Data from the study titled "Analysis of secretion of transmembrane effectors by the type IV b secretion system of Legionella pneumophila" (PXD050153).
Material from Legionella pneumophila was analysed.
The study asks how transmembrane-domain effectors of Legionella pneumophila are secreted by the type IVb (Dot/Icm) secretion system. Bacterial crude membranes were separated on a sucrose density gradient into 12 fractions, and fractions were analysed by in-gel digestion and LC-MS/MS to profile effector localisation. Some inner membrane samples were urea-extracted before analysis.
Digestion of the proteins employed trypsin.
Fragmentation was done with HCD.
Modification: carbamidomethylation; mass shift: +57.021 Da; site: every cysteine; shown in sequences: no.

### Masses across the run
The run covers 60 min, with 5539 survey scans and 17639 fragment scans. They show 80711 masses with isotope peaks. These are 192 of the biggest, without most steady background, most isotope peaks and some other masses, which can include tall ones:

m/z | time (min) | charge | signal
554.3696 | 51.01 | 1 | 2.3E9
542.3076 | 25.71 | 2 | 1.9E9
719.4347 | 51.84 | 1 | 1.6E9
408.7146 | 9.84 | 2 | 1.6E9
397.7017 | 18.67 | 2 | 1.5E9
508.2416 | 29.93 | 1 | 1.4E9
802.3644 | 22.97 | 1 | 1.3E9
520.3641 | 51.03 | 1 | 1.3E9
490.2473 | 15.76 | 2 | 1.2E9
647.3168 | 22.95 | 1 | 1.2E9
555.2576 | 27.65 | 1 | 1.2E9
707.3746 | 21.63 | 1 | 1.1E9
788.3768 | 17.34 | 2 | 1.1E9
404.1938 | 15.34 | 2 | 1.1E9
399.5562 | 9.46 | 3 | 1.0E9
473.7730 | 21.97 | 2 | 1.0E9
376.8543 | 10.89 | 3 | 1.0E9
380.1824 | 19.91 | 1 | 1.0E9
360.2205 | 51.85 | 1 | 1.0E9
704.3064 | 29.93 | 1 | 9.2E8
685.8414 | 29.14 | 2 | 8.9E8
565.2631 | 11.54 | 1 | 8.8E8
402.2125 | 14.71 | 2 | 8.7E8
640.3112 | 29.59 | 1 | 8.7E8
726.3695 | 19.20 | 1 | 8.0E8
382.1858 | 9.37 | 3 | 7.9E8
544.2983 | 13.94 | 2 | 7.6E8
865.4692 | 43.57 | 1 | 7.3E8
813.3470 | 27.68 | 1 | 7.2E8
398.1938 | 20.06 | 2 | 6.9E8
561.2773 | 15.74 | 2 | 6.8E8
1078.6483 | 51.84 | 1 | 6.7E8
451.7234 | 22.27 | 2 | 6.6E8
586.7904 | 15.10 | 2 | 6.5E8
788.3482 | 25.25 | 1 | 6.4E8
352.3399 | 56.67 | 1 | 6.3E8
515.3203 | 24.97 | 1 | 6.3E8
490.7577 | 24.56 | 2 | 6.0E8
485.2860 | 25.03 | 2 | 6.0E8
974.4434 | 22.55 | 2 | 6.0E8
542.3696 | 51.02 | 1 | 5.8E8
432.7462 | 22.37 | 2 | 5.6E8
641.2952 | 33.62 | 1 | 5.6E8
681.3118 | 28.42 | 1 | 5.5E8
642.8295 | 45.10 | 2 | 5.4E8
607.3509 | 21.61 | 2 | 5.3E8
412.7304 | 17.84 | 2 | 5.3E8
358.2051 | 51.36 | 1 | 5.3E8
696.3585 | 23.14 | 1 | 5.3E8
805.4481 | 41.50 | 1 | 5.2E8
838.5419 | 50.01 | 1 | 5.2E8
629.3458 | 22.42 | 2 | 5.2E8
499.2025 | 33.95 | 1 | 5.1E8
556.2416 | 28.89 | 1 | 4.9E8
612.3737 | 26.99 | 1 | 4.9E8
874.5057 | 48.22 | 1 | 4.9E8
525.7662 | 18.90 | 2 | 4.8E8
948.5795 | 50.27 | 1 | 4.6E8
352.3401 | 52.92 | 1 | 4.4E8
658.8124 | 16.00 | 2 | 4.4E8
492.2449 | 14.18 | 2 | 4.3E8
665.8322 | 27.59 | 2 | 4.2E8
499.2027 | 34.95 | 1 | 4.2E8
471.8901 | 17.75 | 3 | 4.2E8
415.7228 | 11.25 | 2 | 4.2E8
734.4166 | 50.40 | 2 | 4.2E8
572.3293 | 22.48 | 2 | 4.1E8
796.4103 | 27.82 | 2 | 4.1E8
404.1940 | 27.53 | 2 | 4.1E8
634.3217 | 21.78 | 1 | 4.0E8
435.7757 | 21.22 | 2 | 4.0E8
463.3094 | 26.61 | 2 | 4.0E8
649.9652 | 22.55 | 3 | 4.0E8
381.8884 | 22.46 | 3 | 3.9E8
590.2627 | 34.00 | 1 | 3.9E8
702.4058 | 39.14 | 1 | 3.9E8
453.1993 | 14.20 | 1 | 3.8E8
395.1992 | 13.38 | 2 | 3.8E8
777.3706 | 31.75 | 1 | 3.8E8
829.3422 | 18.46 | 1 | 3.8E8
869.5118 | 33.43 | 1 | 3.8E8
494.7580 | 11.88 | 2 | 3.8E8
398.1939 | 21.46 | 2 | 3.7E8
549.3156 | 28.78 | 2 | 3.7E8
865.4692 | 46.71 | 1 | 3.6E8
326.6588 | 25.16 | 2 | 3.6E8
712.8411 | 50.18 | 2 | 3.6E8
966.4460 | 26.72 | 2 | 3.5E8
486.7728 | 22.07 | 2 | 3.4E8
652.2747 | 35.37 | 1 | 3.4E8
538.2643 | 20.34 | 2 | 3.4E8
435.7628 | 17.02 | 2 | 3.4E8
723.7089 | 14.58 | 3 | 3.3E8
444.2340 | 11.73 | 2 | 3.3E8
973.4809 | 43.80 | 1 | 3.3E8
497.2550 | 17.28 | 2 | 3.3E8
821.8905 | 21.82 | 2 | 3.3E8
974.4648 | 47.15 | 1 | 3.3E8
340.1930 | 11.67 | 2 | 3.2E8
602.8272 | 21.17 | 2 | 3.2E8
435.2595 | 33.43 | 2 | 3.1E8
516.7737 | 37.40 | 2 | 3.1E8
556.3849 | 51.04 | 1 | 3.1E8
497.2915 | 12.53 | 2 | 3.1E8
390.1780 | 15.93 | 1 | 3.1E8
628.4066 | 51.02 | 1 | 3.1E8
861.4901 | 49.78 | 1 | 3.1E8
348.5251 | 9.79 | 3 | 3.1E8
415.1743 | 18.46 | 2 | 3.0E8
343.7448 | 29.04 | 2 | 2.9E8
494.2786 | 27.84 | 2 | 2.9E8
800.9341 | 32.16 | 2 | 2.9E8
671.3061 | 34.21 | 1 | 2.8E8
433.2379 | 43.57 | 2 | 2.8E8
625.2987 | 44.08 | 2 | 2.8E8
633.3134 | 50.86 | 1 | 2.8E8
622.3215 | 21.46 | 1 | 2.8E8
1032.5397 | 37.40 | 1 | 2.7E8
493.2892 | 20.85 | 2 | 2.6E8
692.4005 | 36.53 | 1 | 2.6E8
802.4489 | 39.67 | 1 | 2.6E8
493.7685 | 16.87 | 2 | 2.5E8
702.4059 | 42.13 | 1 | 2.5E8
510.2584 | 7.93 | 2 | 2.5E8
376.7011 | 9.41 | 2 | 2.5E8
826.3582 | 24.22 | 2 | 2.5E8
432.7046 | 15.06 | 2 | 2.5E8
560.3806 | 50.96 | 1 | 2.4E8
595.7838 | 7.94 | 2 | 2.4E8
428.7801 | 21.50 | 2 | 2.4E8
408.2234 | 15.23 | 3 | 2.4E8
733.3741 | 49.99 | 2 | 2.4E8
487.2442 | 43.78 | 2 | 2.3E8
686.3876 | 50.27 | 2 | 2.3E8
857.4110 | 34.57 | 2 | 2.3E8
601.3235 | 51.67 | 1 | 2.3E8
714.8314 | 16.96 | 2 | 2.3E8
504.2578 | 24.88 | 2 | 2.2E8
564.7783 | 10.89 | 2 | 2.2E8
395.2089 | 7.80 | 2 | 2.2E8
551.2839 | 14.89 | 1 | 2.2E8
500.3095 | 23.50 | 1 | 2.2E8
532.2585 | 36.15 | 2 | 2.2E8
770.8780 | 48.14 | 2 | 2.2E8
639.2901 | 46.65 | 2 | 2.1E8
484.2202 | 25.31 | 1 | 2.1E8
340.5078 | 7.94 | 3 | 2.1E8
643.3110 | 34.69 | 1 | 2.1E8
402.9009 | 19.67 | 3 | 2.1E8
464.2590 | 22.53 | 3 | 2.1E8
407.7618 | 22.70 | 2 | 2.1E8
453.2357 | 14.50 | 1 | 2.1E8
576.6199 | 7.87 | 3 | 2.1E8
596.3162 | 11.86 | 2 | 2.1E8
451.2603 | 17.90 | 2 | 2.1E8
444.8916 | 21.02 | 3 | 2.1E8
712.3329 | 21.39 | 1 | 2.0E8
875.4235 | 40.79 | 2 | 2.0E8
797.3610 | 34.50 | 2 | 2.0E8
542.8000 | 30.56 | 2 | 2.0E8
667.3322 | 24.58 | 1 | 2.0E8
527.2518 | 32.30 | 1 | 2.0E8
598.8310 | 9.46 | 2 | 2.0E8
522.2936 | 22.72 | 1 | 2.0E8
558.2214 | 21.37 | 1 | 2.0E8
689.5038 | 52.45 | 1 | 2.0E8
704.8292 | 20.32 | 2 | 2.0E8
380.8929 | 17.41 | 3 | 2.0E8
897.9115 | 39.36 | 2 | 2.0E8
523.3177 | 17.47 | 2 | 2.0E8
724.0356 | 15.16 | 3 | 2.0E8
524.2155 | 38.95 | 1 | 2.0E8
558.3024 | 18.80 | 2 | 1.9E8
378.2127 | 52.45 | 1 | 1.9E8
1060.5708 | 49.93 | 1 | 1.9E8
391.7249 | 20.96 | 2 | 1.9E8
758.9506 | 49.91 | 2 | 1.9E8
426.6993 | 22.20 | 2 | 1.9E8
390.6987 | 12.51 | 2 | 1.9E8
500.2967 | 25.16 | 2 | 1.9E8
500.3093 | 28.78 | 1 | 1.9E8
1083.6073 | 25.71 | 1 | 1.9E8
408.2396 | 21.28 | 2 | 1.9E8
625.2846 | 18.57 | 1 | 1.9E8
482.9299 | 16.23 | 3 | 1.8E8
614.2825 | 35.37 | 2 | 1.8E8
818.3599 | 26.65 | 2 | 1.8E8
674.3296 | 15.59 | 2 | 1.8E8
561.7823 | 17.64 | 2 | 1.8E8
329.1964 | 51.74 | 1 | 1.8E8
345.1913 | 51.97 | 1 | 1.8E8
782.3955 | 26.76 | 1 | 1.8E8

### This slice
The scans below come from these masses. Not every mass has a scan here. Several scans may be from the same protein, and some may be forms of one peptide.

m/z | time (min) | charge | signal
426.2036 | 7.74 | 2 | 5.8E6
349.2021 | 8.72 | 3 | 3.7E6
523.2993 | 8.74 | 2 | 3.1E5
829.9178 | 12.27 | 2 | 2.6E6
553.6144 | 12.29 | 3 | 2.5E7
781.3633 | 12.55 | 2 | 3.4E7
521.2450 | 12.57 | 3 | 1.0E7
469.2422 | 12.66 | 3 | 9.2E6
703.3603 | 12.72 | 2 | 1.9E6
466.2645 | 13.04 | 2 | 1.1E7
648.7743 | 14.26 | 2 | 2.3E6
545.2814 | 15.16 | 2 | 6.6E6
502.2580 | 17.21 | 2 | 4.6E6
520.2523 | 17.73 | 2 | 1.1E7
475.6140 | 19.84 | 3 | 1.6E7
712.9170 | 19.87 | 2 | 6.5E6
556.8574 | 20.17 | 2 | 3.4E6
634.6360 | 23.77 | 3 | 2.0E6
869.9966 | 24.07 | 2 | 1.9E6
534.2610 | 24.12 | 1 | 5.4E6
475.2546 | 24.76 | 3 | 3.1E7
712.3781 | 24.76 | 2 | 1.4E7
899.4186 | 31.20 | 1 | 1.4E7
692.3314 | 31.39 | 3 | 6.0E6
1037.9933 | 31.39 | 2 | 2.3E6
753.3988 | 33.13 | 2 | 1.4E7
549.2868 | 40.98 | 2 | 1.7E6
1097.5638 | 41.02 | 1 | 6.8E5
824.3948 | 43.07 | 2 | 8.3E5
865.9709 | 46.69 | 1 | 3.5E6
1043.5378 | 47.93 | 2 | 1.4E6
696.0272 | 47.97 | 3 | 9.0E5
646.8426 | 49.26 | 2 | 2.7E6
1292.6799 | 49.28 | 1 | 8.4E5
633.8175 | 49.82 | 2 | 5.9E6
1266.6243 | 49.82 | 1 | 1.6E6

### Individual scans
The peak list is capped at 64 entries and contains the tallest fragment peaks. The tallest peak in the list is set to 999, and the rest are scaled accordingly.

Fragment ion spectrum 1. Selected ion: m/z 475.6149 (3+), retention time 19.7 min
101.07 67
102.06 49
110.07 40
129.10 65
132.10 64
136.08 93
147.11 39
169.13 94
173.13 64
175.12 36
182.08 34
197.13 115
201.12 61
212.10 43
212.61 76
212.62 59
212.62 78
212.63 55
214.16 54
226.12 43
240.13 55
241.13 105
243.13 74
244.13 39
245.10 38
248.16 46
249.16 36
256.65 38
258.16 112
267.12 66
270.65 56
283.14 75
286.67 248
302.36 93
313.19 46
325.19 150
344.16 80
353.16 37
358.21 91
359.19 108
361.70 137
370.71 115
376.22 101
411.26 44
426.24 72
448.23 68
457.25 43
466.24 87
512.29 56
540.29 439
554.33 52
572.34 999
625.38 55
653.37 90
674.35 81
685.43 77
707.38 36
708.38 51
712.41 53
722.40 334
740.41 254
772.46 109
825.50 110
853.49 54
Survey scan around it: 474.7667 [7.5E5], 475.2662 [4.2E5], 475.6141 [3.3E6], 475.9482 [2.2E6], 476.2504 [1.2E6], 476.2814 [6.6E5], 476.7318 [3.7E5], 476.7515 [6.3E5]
Putative peptide: TRPGQISIPVQTK, probability 99%
Protein: Periplasmic chaperone PpiD (JBJ86_07665, A0AAN5PJ34)
Annotation:
147.11	y1+
248.16	y2+
376.22	y3+
572.34	y5+
286.67	y5++
685.43	y6+
772.46	y7+
258.16	b2+
540.29	b5+
270.65	b5++
653.37	b6+
740.41	b7+
370.71	b7++
853.49	b8+
129.10	y1-H2O+
358.21	y3-H2O+
359.19	y3-NH3+
554.33	y5-H2O+
241.13	b2-NH3+
722.40	b7-H2O+
361.70	b7-H2O++
512.29	a5+
625.38	a6+
712.41	a7+
825.50	a8+
169.13	PV-CO internal
173.13	IS-CO internal
197.13	PV internal
201.12	IS internal
283.14	PGQ internal
325.19	PVQ internal
411.26	ISIP internal
426.24	PVQT internal
101.07	imm(Q)

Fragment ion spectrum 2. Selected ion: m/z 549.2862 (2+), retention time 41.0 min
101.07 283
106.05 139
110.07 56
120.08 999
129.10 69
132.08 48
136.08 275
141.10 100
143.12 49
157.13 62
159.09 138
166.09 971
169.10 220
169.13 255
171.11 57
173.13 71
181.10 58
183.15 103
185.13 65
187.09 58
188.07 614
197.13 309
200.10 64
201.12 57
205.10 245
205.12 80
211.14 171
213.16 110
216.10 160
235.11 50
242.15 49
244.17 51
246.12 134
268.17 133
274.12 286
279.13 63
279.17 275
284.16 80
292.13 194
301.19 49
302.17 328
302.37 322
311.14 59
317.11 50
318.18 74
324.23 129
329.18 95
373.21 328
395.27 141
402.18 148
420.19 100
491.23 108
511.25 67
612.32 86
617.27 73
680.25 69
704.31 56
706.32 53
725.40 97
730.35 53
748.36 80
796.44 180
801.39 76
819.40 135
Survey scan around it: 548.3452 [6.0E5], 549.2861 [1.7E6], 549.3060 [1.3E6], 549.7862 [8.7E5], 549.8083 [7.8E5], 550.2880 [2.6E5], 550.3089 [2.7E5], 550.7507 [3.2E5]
Putative peptide: YQQALSGALF, probability 99%
Protein: Periplasmic chaperone PpiD (JBJ86_07665, A0AAN5PJ34)
Annotation:
166.09	y1+
279.17	y2+
292.13	b2+
420.19	b3+
491.23	b4+
748.36	b7+
819.40	b8+
274.12	b2-H2O+
402.18	b3-H2O+
730.35	b7-H2O+
801.39	b8-H2O+
216.10	SGA internal
242.15	GAL internal
329.18	ALSG internal
101.07	imm(Q)
120.08	imm(F)
136.08	imm(Y)

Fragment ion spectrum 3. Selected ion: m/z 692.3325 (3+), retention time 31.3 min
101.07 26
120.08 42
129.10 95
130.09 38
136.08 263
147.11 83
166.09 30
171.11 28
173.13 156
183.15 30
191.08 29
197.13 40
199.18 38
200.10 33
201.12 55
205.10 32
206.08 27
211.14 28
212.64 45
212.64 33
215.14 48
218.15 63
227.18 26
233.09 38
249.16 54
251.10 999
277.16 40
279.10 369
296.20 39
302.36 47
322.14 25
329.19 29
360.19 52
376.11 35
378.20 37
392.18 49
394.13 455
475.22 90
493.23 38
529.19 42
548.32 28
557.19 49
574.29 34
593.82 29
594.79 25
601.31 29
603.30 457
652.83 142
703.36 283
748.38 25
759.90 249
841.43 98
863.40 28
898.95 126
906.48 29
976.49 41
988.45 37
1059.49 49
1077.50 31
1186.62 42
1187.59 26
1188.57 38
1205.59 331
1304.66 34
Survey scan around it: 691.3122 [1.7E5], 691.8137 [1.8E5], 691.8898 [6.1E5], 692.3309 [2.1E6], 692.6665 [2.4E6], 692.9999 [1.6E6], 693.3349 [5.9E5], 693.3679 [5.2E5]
Putative peptide: DYDYLTVPSDRFEQQAK, probability 95%
Protein: Periplasmic chaperone PpiD (JBJ86_07665, A0AAN5PJ34)
Annotation:
147.11	y1+
218.15	y2+
906.48	y7+
1205.59	y10+
1304.66	y11+
652.83	y11++
703.36	y12++
759.90	y13++
841.43	y14++
898.95	y15++
279.10	b2+
394.13	b3+
557.19	b4+
129.10	y1-H2O+
130.09	y1-NH3+
201.12	y2-NH3+
1187.59	y10-H2O+
1188.57	y10-NH3+
594.79	y10-NH3++
376.11	b3-H2O+
251.10	a2+
529.19	a4+
197.13	VP internal
200.10	QA internal
215.14	LT internal
249.16	YL-CO internal
277.16	YL internal
360.19	YLT-H2O internal
378.20	YLT internal
392.18	DYL internal
493.23	DYLT internal
101.07	imm(Q)
120.08	imm(F)
136.08	imm(Y)

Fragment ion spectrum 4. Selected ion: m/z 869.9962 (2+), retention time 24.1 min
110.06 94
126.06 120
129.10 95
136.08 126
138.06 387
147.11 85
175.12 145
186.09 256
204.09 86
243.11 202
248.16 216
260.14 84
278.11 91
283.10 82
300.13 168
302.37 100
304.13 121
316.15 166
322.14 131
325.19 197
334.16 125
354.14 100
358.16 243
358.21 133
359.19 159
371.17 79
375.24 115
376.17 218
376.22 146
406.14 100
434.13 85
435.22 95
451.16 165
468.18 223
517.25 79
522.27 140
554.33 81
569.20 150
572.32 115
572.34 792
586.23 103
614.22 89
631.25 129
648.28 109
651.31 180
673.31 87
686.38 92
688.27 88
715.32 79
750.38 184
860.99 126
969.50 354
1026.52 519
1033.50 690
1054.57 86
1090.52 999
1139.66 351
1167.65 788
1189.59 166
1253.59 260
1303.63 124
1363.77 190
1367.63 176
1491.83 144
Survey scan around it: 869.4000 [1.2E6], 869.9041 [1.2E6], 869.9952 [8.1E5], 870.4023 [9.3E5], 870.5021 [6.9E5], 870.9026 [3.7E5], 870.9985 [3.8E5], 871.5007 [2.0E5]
Compared with scan 1, the neutral mass is about 314.15 Da heavier. Shared peaks include scan 1's y1+, y2+, y3+ and y5+. Moved by the same mass: scan 1's b2+ to 572.32 (b5+ here), b7+ to 1054.57 (b10+ here), b8+ to 1167.65 (b11+ here).
Putative peptide: SNLTRPGQISIPVQTK, probability 90%
Protein: Periplasmic chaperone PpiD (JBJ86_07665, A0AAN5PJ34)
Annotation:
147.11	y1+
248.16	y2+
376.22	y3+
572.34	y5+
572.32	b5+
1054.57	b10+
1167.65	b11+
1363.77	b13+
1491.83	b14+
129.10	y1-H2O+
358.21	y3-H2O+
359.19	y3-NH3+
554.33	y5-H2O+
1139.66	a11+
860.99	parent-H2O++
325.19	PVQ internal

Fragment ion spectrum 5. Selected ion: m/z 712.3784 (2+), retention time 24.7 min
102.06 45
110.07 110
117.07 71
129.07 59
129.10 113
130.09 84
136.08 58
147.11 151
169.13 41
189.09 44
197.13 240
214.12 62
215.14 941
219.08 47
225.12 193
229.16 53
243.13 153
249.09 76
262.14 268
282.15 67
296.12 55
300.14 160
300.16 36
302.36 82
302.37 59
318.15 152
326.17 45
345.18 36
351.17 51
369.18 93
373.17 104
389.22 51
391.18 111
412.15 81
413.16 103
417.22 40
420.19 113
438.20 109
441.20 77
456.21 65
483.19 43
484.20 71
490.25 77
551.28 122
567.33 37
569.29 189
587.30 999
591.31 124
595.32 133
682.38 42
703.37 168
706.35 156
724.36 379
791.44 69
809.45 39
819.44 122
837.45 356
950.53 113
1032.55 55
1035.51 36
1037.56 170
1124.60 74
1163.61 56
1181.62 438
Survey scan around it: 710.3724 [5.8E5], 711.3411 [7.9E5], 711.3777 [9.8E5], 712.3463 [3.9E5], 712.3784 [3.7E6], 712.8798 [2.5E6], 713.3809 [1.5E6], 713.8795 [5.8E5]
Putative peptide: EIGSSLLHPVEDK, probability 99%
Protein: Periplasmic chaperone PpiD (JBJ86_07665, A0AAN5PJ34)
Annotation:
147.11	y1+
262.14	y2+
391.18	y3+
490.25	y4+
724.36	y6+
950.53	y8+
1037.56	y9+
1124.60	y10+
1181.62	y11+
591.31	y11++
243.13	b2+
300.16	b3+
587.30	b6+
837.45	b8+
129.10	y1-H2O+
130.09	y1-NH3+
373.17	y3-H2O+
706.35	y6-H2O+
1163.61	y11-H2O+
225.12	b2-H2O+
282.15	b3-H2O+
369.18	b4-H2O+
456.21	b5-H2O+
569.29	b6-H2O+
682.38	b7-H2O+
819.44	b8-H2O+
102.06	a1+
215.14	a2+
809.45	a8+
703.37	parent-H2O++
169.13	PV-CO internal
197.13	PV internal
326.17	PVE internal
345.18	IGSS internal
441.20	PVED internal
110.07	imm(H)

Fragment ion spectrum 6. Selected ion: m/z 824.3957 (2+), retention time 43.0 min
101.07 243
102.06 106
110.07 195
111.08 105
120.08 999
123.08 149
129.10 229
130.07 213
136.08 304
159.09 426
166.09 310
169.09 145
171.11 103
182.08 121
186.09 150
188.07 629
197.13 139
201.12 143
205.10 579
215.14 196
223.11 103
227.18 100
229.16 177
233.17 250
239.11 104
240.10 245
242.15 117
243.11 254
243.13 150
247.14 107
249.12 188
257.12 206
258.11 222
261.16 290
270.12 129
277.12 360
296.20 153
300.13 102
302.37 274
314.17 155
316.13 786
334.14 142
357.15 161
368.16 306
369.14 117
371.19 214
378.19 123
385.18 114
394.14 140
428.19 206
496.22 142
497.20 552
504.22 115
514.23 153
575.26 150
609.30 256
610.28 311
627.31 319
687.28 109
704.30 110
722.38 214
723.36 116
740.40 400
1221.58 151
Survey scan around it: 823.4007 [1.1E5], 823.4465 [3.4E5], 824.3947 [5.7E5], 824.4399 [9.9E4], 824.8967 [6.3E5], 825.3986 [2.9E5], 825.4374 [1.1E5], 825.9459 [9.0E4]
Putative peptide: QQQELIANNQFEW, probability 99%
Protein: Periplasmic chaperone PpiD (JBJ86_07665, A0AAN5PJ34)
Annotation:
205.10	y1+
334.14	y2+
257.12	b2+
385.18	b3+
514.23	b4+
627.31	b5+
740.40	b6+
316.13	y2-H2O+
239.11	b2-H2O+
240.10	b2-NH3+
368.16	b3-NH3+
496.22	b4-H2O+
497.20	b4-NH3+
609.30	b5-H2O+
610.28	b5-NH3+
722.38	b6-H2O+
723.36	b6-NH3+
101.07	a1+
186.09	AN internal
215.14	EL-CO internal
227.18	LI internal
243.11	NQ internal
243.13	EL internal
249.12	FE-CO internal
258.11	QE internal
277.12	FE internal
300.13	ANN internal
357.15	NNQ internal
371.19	QEL internal
428.19	ANNQ internal
504.22	NNQF internal
102.06	imm(E)
120.08	imm(F)
159.09	imm(W)

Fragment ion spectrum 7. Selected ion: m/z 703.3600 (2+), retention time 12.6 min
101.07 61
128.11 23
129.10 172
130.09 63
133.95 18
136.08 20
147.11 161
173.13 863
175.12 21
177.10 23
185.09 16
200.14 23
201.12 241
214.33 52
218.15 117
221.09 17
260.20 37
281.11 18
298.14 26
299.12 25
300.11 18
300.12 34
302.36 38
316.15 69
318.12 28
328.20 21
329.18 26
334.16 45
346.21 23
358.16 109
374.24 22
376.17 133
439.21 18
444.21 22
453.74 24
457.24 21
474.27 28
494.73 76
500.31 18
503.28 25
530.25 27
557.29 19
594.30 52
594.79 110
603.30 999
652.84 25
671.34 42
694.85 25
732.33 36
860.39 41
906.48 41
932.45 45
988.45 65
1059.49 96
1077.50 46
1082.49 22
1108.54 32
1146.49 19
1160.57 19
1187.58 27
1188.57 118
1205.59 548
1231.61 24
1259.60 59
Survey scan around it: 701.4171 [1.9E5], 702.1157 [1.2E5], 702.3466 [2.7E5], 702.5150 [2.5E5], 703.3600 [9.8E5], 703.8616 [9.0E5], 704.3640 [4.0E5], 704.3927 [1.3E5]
Against scan 3, the neutral mass is about 669.27 Da lighter. Recurring here: scan 3's y1+, y2+, y7+, y10+ and y11++.
Putative peptide: TVPSDRFEQQAK, probability 85% / TVPSDREFQQAK, probability 10%
Two adjacent residues could be the other way round.
Protein: Periplasmic chaperone PpiD (JBJ86_07665, A0AAN5PJ34)
Annotation (best match):
147.11	y1+
218.15	y2+
346.21	y3+
474.27	y4+
906.48	y7+
453.74	y7++
1108.54	y9+
1205.59	y10+
652.84	y11++
201.12	b2+
932.45	b8+
1188.57	b10+
594.79	b10++
1259.60	b11+
129.10	y1-H2O+
130.09	y1-NH3+
200.14	y2-H2O+
328.20	y3-H2O+
329.18	y3-NH3+
457.24	y4-NH3+
1187.58	y10-H2O+
594.30	y10-H2O++
173.13	a2+
1160.57	a10+
1231.61	a11+
694.85	parent-NH3++
185.09	PS internal
300.12	PSD internal
732.33	PSDRFE internal
101.07	imm(Q)

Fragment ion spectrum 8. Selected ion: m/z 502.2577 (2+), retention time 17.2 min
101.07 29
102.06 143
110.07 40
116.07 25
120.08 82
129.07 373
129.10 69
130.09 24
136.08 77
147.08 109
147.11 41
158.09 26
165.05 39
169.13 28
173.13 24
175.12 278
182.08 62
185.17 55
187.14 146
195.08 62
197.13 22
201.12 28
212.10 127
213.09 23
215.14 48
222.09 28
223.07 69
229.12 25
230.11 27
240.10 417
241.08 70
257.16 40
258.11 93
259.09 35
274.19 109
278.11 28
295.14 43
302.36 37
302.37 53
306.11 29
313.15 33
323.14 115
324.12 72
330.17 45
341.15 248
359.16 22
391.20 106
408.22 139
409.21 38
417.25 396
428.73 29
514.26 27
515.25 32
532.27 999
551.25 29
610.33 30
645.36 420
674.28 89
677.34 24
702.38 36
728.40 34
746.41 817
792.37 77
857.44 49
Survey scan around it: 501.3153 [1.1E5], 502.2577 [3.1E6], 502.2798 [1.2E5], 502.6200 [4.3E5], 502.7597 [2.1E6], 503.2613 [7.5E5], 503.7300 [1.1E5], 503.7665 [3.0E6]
Putative peptide: EQTLDE[Methyl]VR, probability 90%
Protein: Periplasmic chaperone PpiD (JBJ86_07665, A0AAN5PJ34)
Annotation:
175.12	y1+
274.19	y2+
417.25	y3+
532.27	y4+
645.36	y5+
746.41	y6+
258.11	b2+
359.16	b3+
158.09	y1-NH3+
257.16	y2-NH3+
514.26	y4-H2O+
515.25	y4-NH3+
728.40	y6-H2O+
857.44	y7-NH3+
428.73	y7-H2O++
240.10	b2-H2O+
241.08	b2-NH3+
341.15	b3-H2O+
102.06	a1+
230.11	a2+
187.14	TL-CO internal
197.13	TL-H2O internal
201.12	LD-CO internal
215.14	TL internal
229.12	LD internal
259.09	DE[Methyl] internal
330.17	TLD internal
101.07	imm(Q)

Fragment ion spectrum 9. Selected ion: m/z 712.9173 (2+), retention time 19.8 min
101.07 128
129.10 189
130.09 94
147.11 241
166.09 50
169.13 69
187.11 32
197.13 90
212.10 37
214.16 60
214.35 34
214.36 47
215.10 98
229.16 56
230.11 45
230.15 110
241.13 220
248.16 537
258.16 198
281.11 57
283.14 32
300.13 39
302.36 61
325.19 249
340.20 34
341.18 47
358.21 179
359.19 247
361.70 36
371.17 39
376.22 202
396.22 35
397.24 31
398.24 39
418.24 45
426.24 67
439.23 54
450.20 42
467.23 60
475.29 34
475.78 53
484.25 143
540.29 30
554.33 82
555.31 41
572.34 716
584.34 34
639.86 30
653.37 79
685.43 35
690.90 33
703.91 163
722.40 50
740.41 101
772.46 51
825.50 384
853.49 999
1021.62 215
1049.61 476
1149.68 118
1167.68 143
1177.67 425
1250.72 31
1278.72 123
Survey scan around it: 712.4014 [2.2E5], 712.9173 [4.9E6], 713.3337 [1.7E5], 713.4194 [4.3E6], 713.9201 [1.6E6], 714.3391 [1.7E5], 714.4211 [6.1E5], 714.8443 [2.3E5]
The same neutral mass as scan 1, in a different charge state and at about the same time. The peaks in common include that scan's b7+, b8+, y1+, y2+, y3+, y5+, y6+ and y7+.
Putative peptide: TRPGQISIPVQTK, probability 99%
Protein: Periplasmic chaperone PpiD (JBJ86_07665, A0AAN5PJ34)
Annotation:
147.11	y1+
248.16	y2+
376.22	y3+
475.29	y4+
572.34	y5+
685.43	y6+
772.46	y7+
1167.68	y11+
584.34	y11++
258.16	b2+
540.29	b5+
653.37	b6+
740.41	b7+
853.49	b8+
475.78	b9++
1049.61	b10+
1177.67	b11+
1278.72	b12+
639.86	b12++
129.10	y1-H2O+
130.09	y1-NH3+
230.15	y2-H2O+
358.21	y3-H2O+
359.19	y3-NH3+
554.33	y5-H2O+
555.31	y5-NH3+
1149.68	y11-H2O+
241.13	b2-NH3+
722.40	b7-H2O+
361.70	b7-H2O++
418.24	b8-H2O++
825.50	a8+
1021.62	a10+
1250.72	a12+
703.91	parent-H2O++
169.13	PV-CO internal
197.13	PV internal
212.10	QT-H2O internal
230.11	QT internal
283.14	PGQ internal
325.19	PVQ internal
396.22	PGQI internal
397.24	SIPV internal
426.24	PVQT internal
101.07	imm(Q)

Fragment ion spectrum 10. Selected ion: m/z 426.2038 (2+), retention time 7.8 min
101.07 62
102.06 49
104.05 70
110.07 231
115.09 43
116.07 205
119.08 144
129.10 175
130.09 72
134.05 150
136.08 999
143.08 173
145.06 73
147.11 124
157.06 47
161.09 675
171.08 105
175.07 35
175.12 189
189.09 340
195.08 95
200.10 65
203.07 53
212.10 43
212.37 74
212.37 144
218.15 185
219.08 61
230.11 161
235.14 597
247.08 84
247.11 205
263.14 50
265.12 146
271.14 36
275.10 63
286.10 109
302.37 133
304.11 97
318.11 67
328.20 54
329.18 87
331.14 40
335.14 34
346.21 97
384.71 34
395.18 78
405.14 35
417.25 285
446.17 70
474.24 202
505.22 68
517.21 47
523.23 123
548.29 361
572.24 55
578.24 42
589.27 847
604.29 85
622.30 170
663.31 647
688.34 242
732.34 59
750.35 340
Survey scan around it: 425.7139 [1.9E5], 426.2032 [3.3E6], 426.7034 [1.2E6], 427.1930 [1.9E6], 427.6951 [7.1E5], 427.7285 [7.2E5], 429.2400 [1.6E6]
Putative peptide: TSDMAQAK, probability 90%
Protein: Periplasmic chaperone PpiD (JBJ86_07665, A0AAN5PJ34)
Annotation:
147.11	y1+
218.15	y2+
346.21	y3+
417.25	y4+
548.29	y5+
663.31	y6+
750.35	y7+
189.09	b2+
304.11	b3+
129.10	y1-H2O+
130.09	y1-NH3+
328.20	y3-H2O+
329.18	y3-NH3+
732.34	y7-H2O+
171.08	b2-H2O+
286.10	b3-H2O+
161.09	a2+
271.14	AQA internal
318.11	DMA internal
331.14	MAQ internal
405.14	SDMA internal
446.17	DMAQ internal
101.07	imm(Q)
104.05	imm(M)

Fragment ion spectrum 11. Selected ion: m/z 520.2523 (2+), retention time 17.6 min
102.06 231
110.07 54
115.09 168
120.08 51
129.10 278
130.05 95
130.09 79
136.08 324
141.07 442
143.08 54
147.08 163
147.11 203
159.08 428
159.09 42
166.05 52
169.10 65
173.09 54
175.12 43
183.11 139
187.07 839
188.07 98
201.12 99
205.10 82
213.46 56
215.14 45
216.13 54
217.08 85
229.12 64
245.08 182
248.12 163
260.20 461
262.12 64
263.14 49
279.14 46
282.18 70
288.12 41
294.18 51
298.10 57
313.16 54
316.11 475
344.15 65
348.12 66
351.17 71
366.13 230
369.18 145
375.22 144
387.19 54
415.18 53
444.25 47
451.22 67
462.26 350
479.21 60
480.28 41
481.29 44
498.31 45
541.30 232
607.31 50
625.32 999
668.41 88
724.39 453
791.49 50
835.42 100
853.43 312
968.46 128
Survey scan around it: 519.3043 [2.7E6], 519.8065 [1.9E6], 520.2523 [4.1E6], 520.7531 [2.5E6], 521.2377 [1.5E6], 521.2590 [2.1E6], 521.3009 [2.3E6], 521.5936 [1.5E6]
Putative peptide: ADEVYSDLK, probability 99%
Protein: Periplasmic chaperone PpiD (JBJ86_07665, A0AAN5PJ34)
Annotation:
147.11	y1+
260.20	y2+
375.22	y3+
462.26	y4+
625.32	y5+
313.16	y5++
724.39	y6+
853.43	y7+
968.46	y8+
187.07	b2+
316.11	b3+
415.18	b4+
129.10	y1-H2O+
130.09	y1-NH3+
444.25	y4-H2O+
607.31	y5-H2O+
835.42	y7-H2O+
298.10	b3-H2O+
159.08	a2+
288.12	a3+
387.19	a4+
201.12	EV-CO internal
217.08	DE-CO internal
229.12	EV internal
245.08	DE internal
263.14	VY internal
344.15	DEV internal
348.12	YSD-H2O internal
366.13	YSD internal
479.21	EVYS internal
102.06	imm(E)
136.08	imm(Y)

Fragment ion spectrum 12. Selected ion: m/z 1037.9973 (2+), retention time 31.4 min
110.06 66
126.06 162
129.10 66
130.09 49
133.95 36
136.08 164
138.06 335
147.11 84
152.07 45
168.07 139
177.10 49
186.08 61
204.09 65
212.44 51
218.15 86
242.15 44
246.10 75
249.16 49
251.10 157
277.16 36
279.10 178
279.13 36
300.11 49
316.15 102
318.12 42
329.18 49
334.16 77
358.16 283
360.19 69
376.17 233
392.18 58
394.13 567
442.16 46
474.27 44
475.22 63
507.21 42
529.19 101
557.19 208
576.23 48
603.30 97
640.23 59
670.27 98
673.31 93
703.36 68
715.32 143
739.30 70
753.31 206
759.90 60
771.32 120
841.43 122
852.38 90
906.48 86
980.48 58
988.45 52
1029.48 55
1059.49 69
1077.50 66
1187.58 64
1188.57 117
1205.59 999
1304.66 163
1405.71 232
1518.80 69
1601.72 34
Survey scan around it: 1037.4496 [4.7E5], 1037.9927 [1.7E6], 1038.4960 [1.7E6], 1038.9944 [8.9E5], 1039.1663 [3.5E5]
Same neutral mass as scan 3, at another charge and at about the same time. Shared peaks include that scan's y1+, y2+, y7+, y10+, y11+, y12++, y13++ and y14++.
Putative peptide: DYDYLTVPSDRFEQQAK, probability 99%
Protein: Periplasmic chaperone PpiD (JBJ86_07665, A0AAN5PJ34)
Annotation:
147.11	y1+
218.15	y2+
474.27	y4+
906.48	y7+
1205.59	y10+
1304.66	y11+
1405.71	y12+
703.36	y12++
1518.80	y13+
759.90	y13++
841.43	y14++
980.48	y16++
279.10	b2+
394.13	b3+
557.19	b4+
670.27	b5+
771.32	b6+
1601.72	b13+
129.10	y1-H2O+
130.09	y1-NH3+
329.18	y3-NH3+
1187.58	y10-H2O+
1188.57	y10-NH3+
753.31	b6-H2O+
852.38	b7-H2O+
251.10	a2+
529.19	a4+
1029.48	parent-NH3++
249.16	YL-CO internal
277.16	YL internal
392.18	DYL internal
442.16	YDY internal
136.08	imm(Y)

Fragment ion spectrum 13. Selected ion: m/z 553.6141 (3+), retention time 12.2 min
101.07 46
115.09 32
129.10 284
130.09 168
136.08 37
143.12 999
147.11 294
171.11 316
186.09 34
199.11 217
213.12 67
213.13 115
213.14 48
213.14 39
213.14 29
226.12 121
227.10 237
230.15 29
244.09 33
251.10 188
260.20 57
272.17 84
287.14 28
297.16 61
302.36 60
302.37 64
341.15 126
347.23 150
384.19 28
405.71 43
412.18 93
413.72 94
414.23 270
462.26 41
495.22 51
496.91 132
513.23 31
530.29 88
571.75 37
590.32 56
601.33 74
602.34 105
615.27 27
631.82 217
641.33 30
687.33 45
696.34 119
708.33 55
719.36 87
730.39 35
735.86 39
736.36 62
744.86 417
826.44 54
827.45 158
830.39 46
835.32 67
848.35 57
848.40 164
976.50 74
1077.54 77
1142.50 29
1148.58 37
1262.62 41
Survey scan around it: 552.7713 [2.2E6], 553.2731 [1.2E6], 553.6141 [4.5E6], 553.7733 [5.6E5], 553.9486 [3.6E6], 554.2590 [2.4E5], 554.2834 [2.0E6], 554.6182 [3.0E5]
Putative peptide: AVPENATKEEQDSIK, probability 99%
Protein: Periplasmic chaperone PpiD (JBJ86_07665, A0AAN5PJ34)
Annotation:
147.11	y1+
260.20	y2+
347.23	y3+
462.26	y4+
590.32	y5+
719.36	y6+
848.40	y7+
976.50	y8+
1077.54	y9+
1148.58	y10+
1262.62	y11+
631.82	y11++
696.34	y12++
744.86	y13++
496.91	y13+++
171.11	b2+
129.10	y1-H2O+
130.09	y1-NH3+
830.39	y7-H2O+
687.33	y12-H2O++
735.86	y13-H2O++
736.36	y13-NH3++
143.12	a2+
186.09	NA internal
199.11	PE-CO internal
227.10	PE internal
230.15	TK internal
244.09	EN internal
287.14	NAT internal
341.15	PEN internal
412.18	PENA internal
513.23	PENAT internal
641.33	PENATK internal
101.07	imm(Q)

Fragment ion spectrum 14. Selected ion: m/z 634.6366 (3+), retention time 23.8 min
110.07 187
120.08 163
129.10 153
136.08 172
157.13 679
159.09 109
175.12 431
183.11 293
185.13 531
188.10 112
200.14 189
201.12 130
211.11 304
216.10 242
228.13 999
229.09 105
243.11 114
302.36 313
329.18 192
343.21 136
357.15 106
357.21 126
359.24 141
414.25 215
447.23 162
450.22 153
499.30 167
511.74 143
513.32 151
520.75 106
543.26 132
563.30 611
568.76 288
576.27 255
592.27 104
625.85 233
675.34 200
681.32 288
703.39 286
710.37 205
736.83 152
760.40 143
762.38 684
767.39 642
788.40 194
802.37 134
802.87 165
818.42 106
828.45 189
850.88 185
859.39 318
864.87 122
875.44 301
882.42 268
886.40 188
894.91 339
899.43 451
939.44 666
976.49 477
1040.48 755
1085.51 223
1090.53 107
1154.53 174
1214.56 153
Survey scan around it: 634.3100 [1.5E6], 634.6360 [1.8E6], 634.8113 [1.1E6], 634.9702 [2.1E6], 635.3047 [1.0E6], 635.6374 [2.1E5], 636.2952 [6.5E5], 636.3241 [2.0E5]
Putative peptide: IANNQFEWHSVENASR, probability 99%
Protein: Periplasmic chaperone PpiD (JBJ86_07665, A0AAN5PJ34)
Annotation:
175.12	y1+
447.23	y4+
576.27	y5+
675.34	y6+
762.38	y7+
899.43	y8+
450.22	y8++
1085.51	y9+
543.26	y9++
1214.56	y10+
681.32	y11++
802.37	y13++
859.39	y14++
894.91	y15++
185.13	b2+
882.42	y8-NH3+
736.83	y12-NH3++
850.88	y14-NH3++
886.40	y15-NH3++
157.13	a2+
357.15	NNQ internal
110.07	imm(H)
120.08	imm(F)
159.09	imm(W)
802.87	y13++ 13C

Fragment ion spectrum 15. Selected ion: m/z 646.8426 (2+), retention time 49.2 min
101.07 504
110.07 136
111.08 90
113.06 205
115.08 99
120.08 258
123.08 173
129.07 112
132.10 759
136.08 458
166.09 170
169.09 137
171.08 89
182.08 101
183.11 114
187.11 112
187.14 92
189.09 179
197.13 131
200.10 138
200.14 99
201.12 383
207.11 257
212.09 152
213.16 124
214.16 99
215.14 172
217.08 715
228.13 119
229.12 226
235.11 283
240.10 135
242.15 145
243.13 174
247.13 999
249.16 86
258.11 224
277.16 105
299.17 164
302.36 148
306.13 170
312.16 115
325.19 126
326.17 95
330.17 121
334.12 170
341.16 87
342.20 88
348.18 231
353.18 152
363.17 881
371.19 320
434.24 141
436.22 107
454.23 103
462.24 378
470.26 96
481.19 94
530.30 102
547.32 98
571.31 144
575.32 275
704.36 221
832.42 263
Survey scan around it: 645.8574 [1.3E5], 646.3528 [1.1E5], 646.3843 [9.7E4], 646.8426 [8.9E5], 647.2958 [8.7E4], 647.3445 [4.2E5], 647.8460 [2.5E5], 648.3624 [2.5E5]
Putative peptide: YAQVLEQLTDL, probability 99%
Protein: Periplasmic chaperone PpiD (JBJ86_07665, A0AAN5PJ34)
Annotation:
132.10	y1+
247.13	y2+
348.18	y3+
235.11	b2+
363.17	b3+
462.24	b4+
575.32	b5+
704.36	b6+
832.42	b7+
229.12	y2-H2O+
330.17	y3-H2O+
571.31	y5-H2O+
207.11	a2+
434.24	a4+
547.32	a5+
187.14	LT-CO internal
189.09	TD-CO internal
197.13	LT-H2O internal
200.10	AQ internal
200.14	QV-CO internal
213.16	VL internal
214.16	QL-CO internal
215.14	LT internal
217.08	TD internal
228.13	QV internal
240.10	EQ-H2O internal
242.15	QL internal
243.13	LE internal
258.11	EQ internal
299.17	AQV internal
342.20	VLE internal
353.18	LEQ-H2O internal
371.19	LEQ internal
470.26	QVLE internal
101.07	imm(Q)
136.08	imm(Y)

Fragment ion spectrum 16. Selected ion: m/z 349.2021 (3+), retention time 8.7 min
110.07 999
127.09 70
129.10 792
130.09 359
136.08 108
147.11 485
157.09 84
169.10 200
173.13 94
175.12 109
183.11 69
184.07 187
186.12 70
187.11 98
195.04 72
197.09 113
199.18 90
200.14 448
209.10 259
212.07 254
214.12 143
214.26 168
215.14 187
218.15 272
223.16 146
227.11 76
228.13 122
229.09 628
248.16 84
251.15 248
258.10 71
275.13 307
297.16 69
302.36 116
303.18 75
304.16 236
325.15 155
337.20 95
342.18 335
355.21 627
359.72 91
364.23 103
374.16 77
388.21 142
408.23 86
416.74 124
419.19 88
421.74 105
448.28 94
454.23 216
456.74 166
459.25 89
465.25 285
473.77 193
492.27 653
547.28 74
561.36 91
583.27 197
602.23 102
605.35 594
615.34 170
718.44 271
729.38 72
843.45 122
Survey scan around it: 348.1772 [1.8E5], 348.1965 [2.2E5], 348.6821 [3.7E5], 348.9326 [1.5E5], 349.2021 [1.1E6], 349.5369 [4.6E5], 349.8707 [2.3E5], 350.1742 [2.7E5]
Putative peptide: VNNLLHHAK, probability 99%
Protein: Periplasmic chaperone PpiD (JBJ86_07665, A0AAN5PJ34)
Annotation:
147.11	y1+
218.15	y2+
355.21	y3+
492.27	y4+
605.35	y5+
303.18	y5++
718.44	y6+
359.72	y6++
416.74	y7++
473.77	y8++
214.12	b2+
129.10	y1-H2O+
130.09	y1-NH3+
200.14	y2-H2O+
337.20	y3-H2O+
408.23	y7-NH3++
465.25	y8-NH3++
197.09	b2-NH3+
186.12	a2+
209.10	HA internal
223.16	LH-CO internal
228.13	NL internal
229.09	NN internal
251.15	LH internal
275.13	HH internal
342.18	NNL internal
364.23	LLH internal
388.21	LHH internal
459.25	LHHA internal
110.07	imm(H)

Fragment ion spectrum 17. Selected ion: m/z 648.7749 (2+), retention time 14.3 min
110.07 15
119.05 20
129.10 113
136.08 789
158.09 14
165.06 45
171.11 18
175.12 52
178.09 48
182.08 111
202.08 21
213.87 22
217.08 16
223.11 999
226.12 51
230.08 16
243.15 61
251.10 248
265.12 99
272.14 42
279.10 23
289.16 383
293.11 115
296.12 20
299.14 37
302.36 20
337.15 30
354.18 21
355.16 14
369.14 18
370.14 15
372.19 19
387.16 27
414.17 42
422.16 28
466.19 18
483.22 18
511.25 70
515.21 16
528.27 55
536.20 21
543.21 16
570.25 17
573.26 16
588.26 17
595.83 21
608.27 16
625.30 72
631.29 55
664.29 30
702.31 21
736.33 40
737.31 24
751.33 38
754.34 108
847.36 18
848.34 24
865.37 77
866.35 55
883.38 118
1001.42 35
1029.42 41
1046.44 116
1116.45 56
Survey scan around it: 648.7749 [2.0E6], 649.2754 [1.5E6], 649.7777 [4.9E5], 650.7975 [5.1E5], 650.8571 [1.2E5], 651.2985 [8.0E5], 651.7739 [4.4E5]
Putative peptide: SYYEENKSNY, probability 99%
Protein: Periplasmic chaperone PpiD (JBJ86_07665, A0AAN5PJ34)
Annotation:
182.08	y1+
296.12	y2+
511.25	y4+
625.30	y5+
754.34	y6+
883.38	y7+
1046.44	y8+
251.10	b2+
414.17	b3+
543.21	b4+
1001.42	b8+
279.10	y2-NH3+
608.27	y5-NH3+
736.33	y6-H2O+
737.31	y6-NH3+
865.37	y7-H2O+
866.35	y7-NH3+
1029.42	y8-NH3+
515.21	y8-NH3++
223.11	a2+
202.08	SN internal
243.15	NK internal
265.12	YE-CO internal
293.11	YE internal
354.18	ENK-H2O internal
372.19	ENK internal
422.16	YEE internal
536.20	YEEN internal
136.08	imm(Y)

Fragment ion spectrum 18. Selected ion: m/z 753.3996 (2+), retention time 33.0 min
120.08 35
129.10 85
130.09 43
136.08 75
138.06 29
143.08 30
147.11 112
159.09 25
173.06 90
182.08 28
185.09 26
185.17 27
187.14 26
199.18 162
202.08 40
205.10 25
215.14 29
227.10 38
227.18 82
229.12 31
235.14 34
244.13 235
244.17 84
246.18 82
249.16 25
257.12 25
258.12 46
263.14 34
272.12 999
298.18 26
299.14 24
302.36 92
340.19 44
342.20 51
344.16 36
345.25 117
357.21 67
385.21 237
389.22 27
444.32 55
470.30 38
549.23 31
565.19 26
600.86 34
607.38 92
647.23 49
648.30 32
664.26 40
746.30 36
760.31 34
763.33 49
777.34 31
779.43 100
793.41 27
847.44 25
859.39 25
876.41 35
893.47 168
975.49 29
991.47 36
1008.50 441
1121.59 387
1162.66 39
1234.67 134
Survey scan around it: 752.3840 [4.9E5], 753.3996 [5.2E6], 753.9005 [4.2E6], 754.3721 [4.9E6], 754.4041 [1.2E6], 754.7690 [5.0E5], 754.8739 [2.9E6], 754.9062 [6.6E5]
Putative peptide: DGVILDNGDYVVVK, probability 99%
Protein: Periplasmic chaperone PpiD (JBJ86_07665, A0AAN5PJ34)
Annotation:
147.11	y1+
246.18	y2+
345.25	y3+
444.32	y4+
607.38	y5+
779.43	y7+
893.47	y8+
1008.50	y9+
1121.59	y10+
1234.67	y11+
173.06	b2+
272.12	b3+
385.21	b4+
129.10	y1-H2O+
130.09	y1-NH3+
991.47	y9-NH3+
244.13	a3+
357.21	a4+
199.18	IL-CO internal
227.18	IL internal
229.12	LD internal
235.14	YV-CO internal
263.14	YV internal
342.20	ILD internal
136.08	imm(Y)

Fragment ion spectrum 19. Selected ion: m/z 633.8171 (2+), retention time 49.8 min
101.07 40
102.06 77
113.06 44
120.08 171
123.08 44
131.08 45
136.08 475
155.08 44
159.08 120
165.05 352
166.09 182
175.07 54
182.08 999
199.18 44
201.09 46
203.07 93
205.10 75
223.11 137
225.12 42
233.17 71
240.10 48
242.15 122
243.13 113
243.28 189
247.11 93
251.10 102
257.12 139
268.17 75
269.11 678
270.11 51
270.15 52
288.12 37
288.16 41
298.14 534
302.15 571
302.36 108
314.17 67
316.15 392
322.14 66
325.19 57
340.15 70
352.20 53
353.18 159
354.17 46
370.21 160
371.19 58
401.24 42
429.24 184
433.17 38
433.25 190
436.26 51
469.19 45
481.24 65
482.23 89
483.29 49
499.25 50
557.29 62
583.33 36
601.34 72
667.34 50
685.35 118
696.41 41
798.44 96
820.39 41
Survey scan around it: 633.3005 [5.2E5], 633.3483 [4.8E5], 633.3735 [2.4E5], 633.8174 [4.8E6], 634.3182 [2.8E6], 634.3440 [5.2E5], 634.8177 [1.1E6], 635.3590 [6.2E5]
Putative peptide: DSLIQQIEASY, probability 99%
Protein: Periplasmic chaperone PpiD (JBJ86_07665, A0AAN5PJ34)
Annotation:
182.08	y1+
269.11	y2+
340.15	y3+
469.19	y4+
203.07	b2+
316.15	b3+
429.24	b4+
557.29	b5+
685.35	b6+
798.44	b7+
251.10	y2-H2O+
322.14	y3-H2O+
820.39	y7-H2O+
298.14	b3-H2O+
667.34	b6-H2O+
175.07	a2+
288.16	a3+
401.24	a4+
131.08	AS-CO internal
159.08	AS internal
201.09	EA internal
225.12	IE-H2O internal
242.15	IQ internal
243.13	IE internal
257.12	QQ internal
270.11	EAS-H2O internal
288.12	EAS internal
314.17	IEA internal
353.18	QIE-H2O internal
370.21	IQQ internal
371.19	QIE internal
483.29	LIQQ internal
499.25	QQIE internal
101.07	imm(Q)
102.06	imm(E)
136.08	imm(Y)

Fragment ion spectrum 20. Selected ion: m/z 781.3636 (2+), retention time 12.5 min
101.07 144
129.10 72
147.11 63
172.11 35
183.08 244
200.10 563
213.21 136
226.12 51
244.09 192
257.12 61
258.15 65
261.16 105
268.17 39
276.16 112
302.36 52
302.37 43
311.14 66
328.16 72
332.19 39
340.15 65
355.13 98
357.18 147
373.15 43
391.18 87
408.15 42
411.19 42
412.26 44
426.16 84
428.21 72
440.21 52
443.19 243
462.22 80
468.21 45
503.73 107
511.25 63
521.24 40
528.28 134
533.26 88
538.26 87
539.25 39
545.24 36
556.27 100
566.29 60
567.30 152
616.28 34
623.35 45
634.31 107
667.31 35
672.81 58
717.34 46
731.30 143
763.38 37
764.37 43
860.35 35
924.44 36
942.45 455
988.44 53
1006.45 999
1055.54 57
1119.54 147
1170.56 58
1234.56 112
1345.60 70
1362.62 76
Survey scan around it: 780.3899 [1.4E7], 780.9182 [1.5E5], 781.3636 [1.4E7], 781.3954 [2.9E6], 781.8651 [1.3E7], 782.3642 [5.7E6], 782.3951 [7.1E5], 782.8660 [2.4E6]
Putative peptide: AQQDLPQM[Oxidation]TAADEK, probability 99%
Protein: Periplasmic chaperone PpiD (JBJ86_07665, A0AAN5PJ34)
Annotation:
147.11	y1+
276.16	y2+
391.18	y3+
462.22	y4+
533.26	y5+
634.31	y6+
1006.45	y9+
503.73	y9++
1119.54	y10+
1234.56	y11+
1362.62	y12+
200.10	b2+
328.16	b3+
443.19	b4+
556.27	b5+
129.10	y1-H2O+
258.15	y2-H2O+
717.34	y7-CH4SO+
942.45	y9-CH4SO+
988.44	y9-H2O+
1055.54	y10-CH4SO+
1170.56	y11-CH4SO+
1345.60	y12-NH3+
672.81	y12-H2O++
183.08	b2-NH3+
311.14	b3-NH3+
426.16	b4-NH3+
538.26	b5-H2O+
539.25	b5-NH3+
763.38	b7-H2O+
172.11	a2+
528.28	a5+
226.12	PQ internal
244.09	QD internal
257.12	QQ internal
357.18	QDL internal
373.15	PQM[Oxidation] internal
545.24	PQM[Oxidation]TA internal
616.28	PQM[Oxidation]TAA internal
101.07	imm(Q)

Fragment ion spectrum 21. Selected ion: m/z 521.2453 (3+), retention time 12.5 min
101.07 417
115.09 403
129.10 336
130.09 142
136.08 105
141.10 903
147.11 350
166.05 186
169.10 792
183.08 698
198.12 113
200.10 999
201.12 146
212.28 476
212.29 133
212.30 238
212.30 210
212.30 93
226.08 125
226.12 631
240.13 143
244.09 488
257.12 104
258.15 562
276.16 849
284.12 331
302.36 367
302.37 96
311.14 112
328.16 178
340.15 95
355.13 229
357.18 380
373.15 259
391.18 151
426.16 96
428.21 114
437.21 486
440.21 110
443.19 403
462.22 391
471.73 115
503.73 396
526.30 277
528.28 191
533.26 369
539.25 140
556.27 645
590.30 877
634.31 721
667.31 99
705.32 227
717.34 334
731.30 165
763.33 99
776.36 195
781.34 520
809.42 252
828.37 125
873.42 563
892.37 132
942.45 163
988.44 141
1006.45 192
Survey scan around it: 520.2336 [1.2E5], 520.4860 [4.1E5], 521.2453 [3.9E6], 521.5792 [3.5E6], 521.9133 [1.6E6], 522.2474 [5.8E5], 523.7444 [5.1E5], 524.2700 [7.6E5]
Same neutral mass as scan 20, in a different charge state and at about the same time. Recurring here: that scan's y1+, y2+, y3+, y4+, y5+, y6+, y9+ and y9++.
Putative peptide: AQQDLPQM[Oxidation]TAADEK, probability 99%
Protein: Periplasmic chaperone PpiD (JBJ86_07665, A0AAN5PJ34)
Annotation:
147.11	y1+
276.16	y2+
391.18	y3+
462.22	y4+
533.26	y5+
634.31	y6+
781.34	y7+
1006.45	y9+
503.73	y9++
200.10	b2+
328.16	b3+
443.19	b4+
556.27	b5+
129.10	y1-H2O+
130.09	y1-NH3+
258.15	y2-H2O+
717.34	y7-CH4SO+
763.33	y7-H2O+
892.37	y8-NH3+
942.45	y9-CH4SO+
988.44	y9-H2O+
471.73	y9-CH4SO++
183.08	b2-NH3+
311.14	b3-NH3+
426.16	b4-NH3+
539.25	b5-NH3+
528.28	a5+
198.12	PQ-CO internal
226.12	PQ internal
244.09	QD internal
257.12	QQ internal
357.18	QDL internal
373.15	PQM[Oxidation] internal
101.07	imm(Q)

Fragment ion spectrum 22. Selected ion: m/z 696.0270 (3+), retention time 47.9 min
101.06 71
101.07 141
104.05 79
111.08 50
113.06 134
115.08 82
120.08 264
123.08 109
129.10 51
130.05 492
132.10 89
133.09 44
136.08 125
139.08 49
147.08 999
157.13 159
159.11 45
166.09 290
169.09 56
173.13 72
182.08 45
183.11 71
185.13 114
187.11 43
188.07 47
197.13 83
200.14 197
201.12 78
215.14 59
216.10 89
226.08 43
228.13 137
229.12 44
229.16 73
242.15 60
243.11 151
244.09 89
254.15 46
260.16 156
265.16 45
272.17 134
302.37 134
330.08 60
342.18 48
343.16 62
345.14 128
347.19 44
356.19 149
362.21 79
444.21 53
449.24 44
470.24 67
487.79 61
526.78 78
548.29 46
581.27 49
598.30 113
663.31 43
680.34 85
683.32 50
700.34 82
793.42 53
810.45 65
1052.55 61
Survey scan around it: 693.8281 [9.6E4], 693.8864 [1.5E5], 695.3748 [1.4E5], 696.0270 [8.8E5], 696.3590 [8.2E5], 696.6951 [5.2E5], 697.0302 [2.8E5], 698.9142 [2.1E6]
Putative peptide: NLQNQVLNQMITNEVSIQ, probability 99%
Protein: Periplasmic chaperone PpiD (JBJ86_07665, A0AAN5PJ34)
Annotation:
147.08	y1+
260.16	y2+
347.19	y3+
228.13	b2+
356.19	b3+
470.24	b4+
598.30	b5+
810.45	b7+
1052.55	b9+
130.05	y1-NH3+
242.15	y2-H2O+
581.27	b5-NH3+
680.34	b6-NH3+
793.42	b7-NH3+
200.14	a2+
159.11	VS-CO internal
173.13	SI-CO internal
183.11	SI-H2O internal
187.11	VS internal
197.13	IT-H2O internal
201.12	SI internal
215.14	IT internal
216.10	TN internal
226.08	NE-H2O internal
229.12	EV internal
243.11	QN internal
244.09	NE internal
342.18	NQV internal
343.16	NEV internal
345.14	TNE internal
444.21	TNEV internal
101.07	imm(Q)
104.05	imm(M)

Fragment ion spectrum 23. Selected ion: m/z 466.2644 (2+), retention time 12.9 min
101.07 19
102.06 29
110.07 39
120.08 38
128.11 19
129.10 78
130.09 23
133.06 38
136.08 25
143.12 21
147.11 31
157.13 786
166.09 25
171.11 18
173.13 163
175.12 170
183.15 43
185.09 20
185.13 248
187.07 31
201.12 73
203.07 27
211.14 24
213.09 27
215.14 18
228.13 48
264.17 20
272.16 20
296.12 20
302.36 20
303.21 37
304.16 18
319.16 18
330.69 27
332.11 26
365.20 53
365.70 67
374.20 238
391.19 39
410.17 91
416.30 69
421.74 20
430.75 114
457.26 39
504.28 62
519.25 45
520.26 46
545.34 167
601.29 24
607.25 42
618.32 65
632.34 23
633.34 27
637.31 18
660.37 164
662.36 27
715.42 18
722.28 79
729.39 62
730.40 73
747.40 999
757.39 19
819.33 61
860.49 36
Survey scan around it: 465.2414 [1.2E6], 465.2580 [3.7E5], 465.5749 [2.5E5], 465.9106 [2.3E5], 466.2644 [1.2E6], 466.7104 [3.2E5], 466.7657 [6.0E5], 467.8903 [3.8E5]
Putative peptide: ALSDEIKR, probability 99%
Protein: Periplasmic chaperone PpiD (JBJ86_07665, A0AAN5PJ34)
Annotation:
175.12	y1+
303.21	y2+
416.30	y3+
545.34	y4+
660.37	y5+
330.69	y5++
747.40	y6+
374.20	y6++
860.49	y7+
430.75	y7++
185.13	b2+
272.16	b3+
264.17	y4-H2O++
729.39	y6-H2O+
365.20	y6-H2O++
421.74	y7-H2O++
157.13	a2+
457.26	parent-H2O++
173.13	LS-CO internal
201.12	LS internal
203.07	SD internal
332.11	SDE internal
102.06	imm(E)

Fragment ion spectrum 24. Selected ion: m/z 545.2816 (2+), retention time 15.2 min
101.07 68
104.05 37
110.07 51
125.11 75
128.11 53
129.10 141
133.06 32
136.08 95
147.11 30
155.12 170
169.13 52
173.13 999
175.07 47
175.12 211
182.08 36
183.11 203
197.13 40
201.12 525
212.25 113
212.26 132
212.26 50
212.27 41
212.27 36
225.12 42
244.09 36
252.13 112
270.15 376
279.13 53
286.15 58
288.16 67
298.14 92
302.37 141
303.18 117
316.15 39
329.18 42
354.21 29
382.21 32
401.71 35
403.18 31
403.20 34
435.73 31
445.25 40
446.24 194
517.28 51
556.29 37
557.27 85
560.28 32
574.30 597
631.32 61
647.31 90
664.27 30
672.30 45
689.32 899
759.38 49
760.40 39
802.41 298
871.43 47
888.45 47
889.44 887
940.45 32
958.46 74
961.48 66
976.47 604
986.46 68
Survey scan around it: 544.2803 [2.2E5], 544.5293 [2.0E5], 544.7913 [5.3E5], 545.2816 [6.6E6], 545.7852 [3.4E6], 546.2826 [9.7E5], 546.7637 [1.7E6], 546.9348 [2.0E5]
Putative peptide: LSSLDQE[Methyl]QR, probability 90%
Protein: Periplasmic chaperone PpiD (JBJ86_07665, A0AAN5PJ34)
Annotation:
175.12	y1+
303.18	y2+
446.24	y3+
574.30	y4+
689.32	y5+
802.41	y6+
401.71	y6++
889.44	y7+
976.47	y8+
201.12	b2+
288.16	b3+
286.15	y2-NH3+
556.29	y4-H2O+
557.27	y4-NH3+
279.13	y4-NH3++
672.30	y5-NH3+
871.43	y7-H2O+
958.46	y8-H2O+
183.11	b2-H2O+
270.15	b3-H2O+
173.13	a2+
175.07	SS internal
244.09	DQ internal
298.14	SLD-H2O internal
316.15	SLD internal
403.18	SSLD internal
101.07	imm(Q)

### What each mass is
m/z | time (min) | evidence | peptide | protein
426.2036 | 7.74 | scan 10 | TSDMAQAK | Periplasmic chaperone PpiD (A0AAN5PJ34)
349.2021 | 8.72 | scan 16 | VNNLLHHAK | Periplasmic chaperone PpiD (A0AAN5PJ34)
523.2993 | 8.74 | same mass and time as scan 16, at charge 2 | VNNLLHHAK | Periplasmic chaperone PpiD (A0AAN5PJ34)
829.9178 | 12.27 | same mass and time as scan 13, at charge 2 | AVPENATKEEQDSIK | Periplasmic chaperone PpiD (A0AAN5PJ34)
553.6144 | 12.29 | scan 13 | AVPENATKEEQDSIK | Periplasmic chaperone PpiD (A0AAN5PJ34)
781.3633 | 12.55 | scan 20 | AQQDLPQM[Oxidation]TAADEK | Periplasmic chaperone PpiD (A0AAN5PJ34)
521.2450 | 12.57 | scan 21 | AQQDLPQM[Oxidation]TAADEK | Periplasmic chaperone PpiD (A0AAN5PJ34)
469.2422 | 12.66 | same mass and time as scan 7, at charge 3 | TVPSDRFEQQAK | Periplasmic chaperone PpiD (A0AAN5PJ34)
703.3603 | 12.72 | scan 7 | TVPSDRFEQQAK | Periplasmic chaperone PpiD (A0AAN5PJ34)
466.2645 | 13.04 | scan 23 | ALSDEIKR | Periplasmic chaperone PpiD (A0AAN5PJ34)
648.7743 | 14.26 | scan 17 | SYYEENKSNY | Periplasmic chaperone PpiD (A0AAN5PJ34)
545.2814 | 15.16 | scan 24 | LSSLDQE[Methyl]QR | Periplasmic chaperone PpiD (A0AAN5PJ34)
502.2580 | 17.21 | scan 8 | EQTLDE[Methyl]VR | Periplasmic chaperone PpiD (A0AAN5PJ34)
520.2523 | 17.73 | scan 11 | ADEVYSDLK | Periplasmic chaperone PpiD (A0AAN5PJ34)
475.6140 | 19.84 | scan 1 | TRPGQISIPVQTK | Periplasmic chaperone PpiD (A0AAN5PJ34)
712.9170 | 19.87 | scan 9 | TRPGQISIPVQTK | Periplasmic chaperone PpiD (A0AAN5PJ34)
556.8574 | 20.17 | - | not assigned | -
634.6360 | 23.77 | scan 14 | IANNQFEWHSVENASR | Periplasmic chaperone PpiD (A0AAN5PJ34)
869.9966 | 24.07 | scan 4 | SNLTRPGQISIPVQTK | Periplasmic chaperone PpiD (A0AAN5PJ34)
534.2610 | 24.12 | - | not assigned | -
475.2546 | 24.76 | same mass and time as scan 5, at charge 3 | EIGSSLLHPVEDK | Periplasmic chaperone PpiD (A0AAN5PJ34)
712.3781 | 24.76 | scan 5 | EIGSSLLHPVEDK | Periplasmic chaperone PpiD (A0AAN5PJ34)
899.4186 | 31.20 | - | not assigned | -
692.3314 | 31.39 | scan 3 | DYDYLTVPSDRFEQQAK | Periplasmic chaperone PpiD (A0AAN5PJ34)
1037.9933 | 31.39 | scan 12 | DYDYLTVPSDRFEQQAK | Periplasmic chaperone PpiD (A0AAN5PJ34)
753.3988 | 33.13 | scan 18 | DGVILDNGDYVVVK | Periplasmic chaperone PpiD (A0AAN5PJ34)
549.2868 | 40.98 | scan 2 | YQQALSGALF | Periplasmic chaperone PpiD (A0AAN5PJ34)
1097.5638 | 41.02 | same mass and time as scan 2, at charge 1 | YQQALSGALF | Periplasmic chaperone PpiD (A0AAN5PJ34)
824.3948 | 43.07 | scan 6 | QQQELIANNQFEW | Periplasmic chaperone PpiD (A0AAN5PJ34)
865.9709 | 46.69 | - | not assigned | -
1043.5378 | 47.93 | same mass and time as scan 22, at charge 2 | NLQNQVLNQMITNEVSIQ | Periplasmic chaperone PpiD (A0AAN5PJ34)
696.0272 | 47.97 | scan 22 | NLQNQVLNQMITNEVSIQ | Periplasmic chaperone PpiD (A0AAN5PJ34)
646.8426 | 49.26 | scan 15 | YAQVLEQLTDL | Periplasmic chaperone PpiD (A0AAN5PJ34)
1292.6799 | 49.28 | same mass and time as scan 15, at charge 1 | YAQVLEQLTDL | Periplasmic chaperone PpiD (A0AAN5PJ34)
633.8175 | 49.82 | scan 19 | DSLIQQIEASY | Periplasmic chaperone PpiD (A0AAN5PJ34)
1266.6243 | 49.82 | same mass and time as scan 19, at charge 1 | DSLIQQIEASY | Periplasmic chaperone PpiD (A0AAN5PJ34)

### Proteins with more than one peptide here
- Scans 1, 2, 3, 4, 5, 6, 7, 8, 9, 10, 11, 12, 13, 14, 15, 16, 17, 18, 19, 20, 21, 22, 23 and 24: 21 peptides of Periplasmic chaperone PpiD (JBJ86_07665, A0AAN5PJ34). These scans cover residues 65-96, 131-140, 168-175, 185-201, 249-258, 272-286, 289-297, 338-353, 384-402, 481-488, 506-539, 562-575, 584-603 and 612-620 of its 624 residues.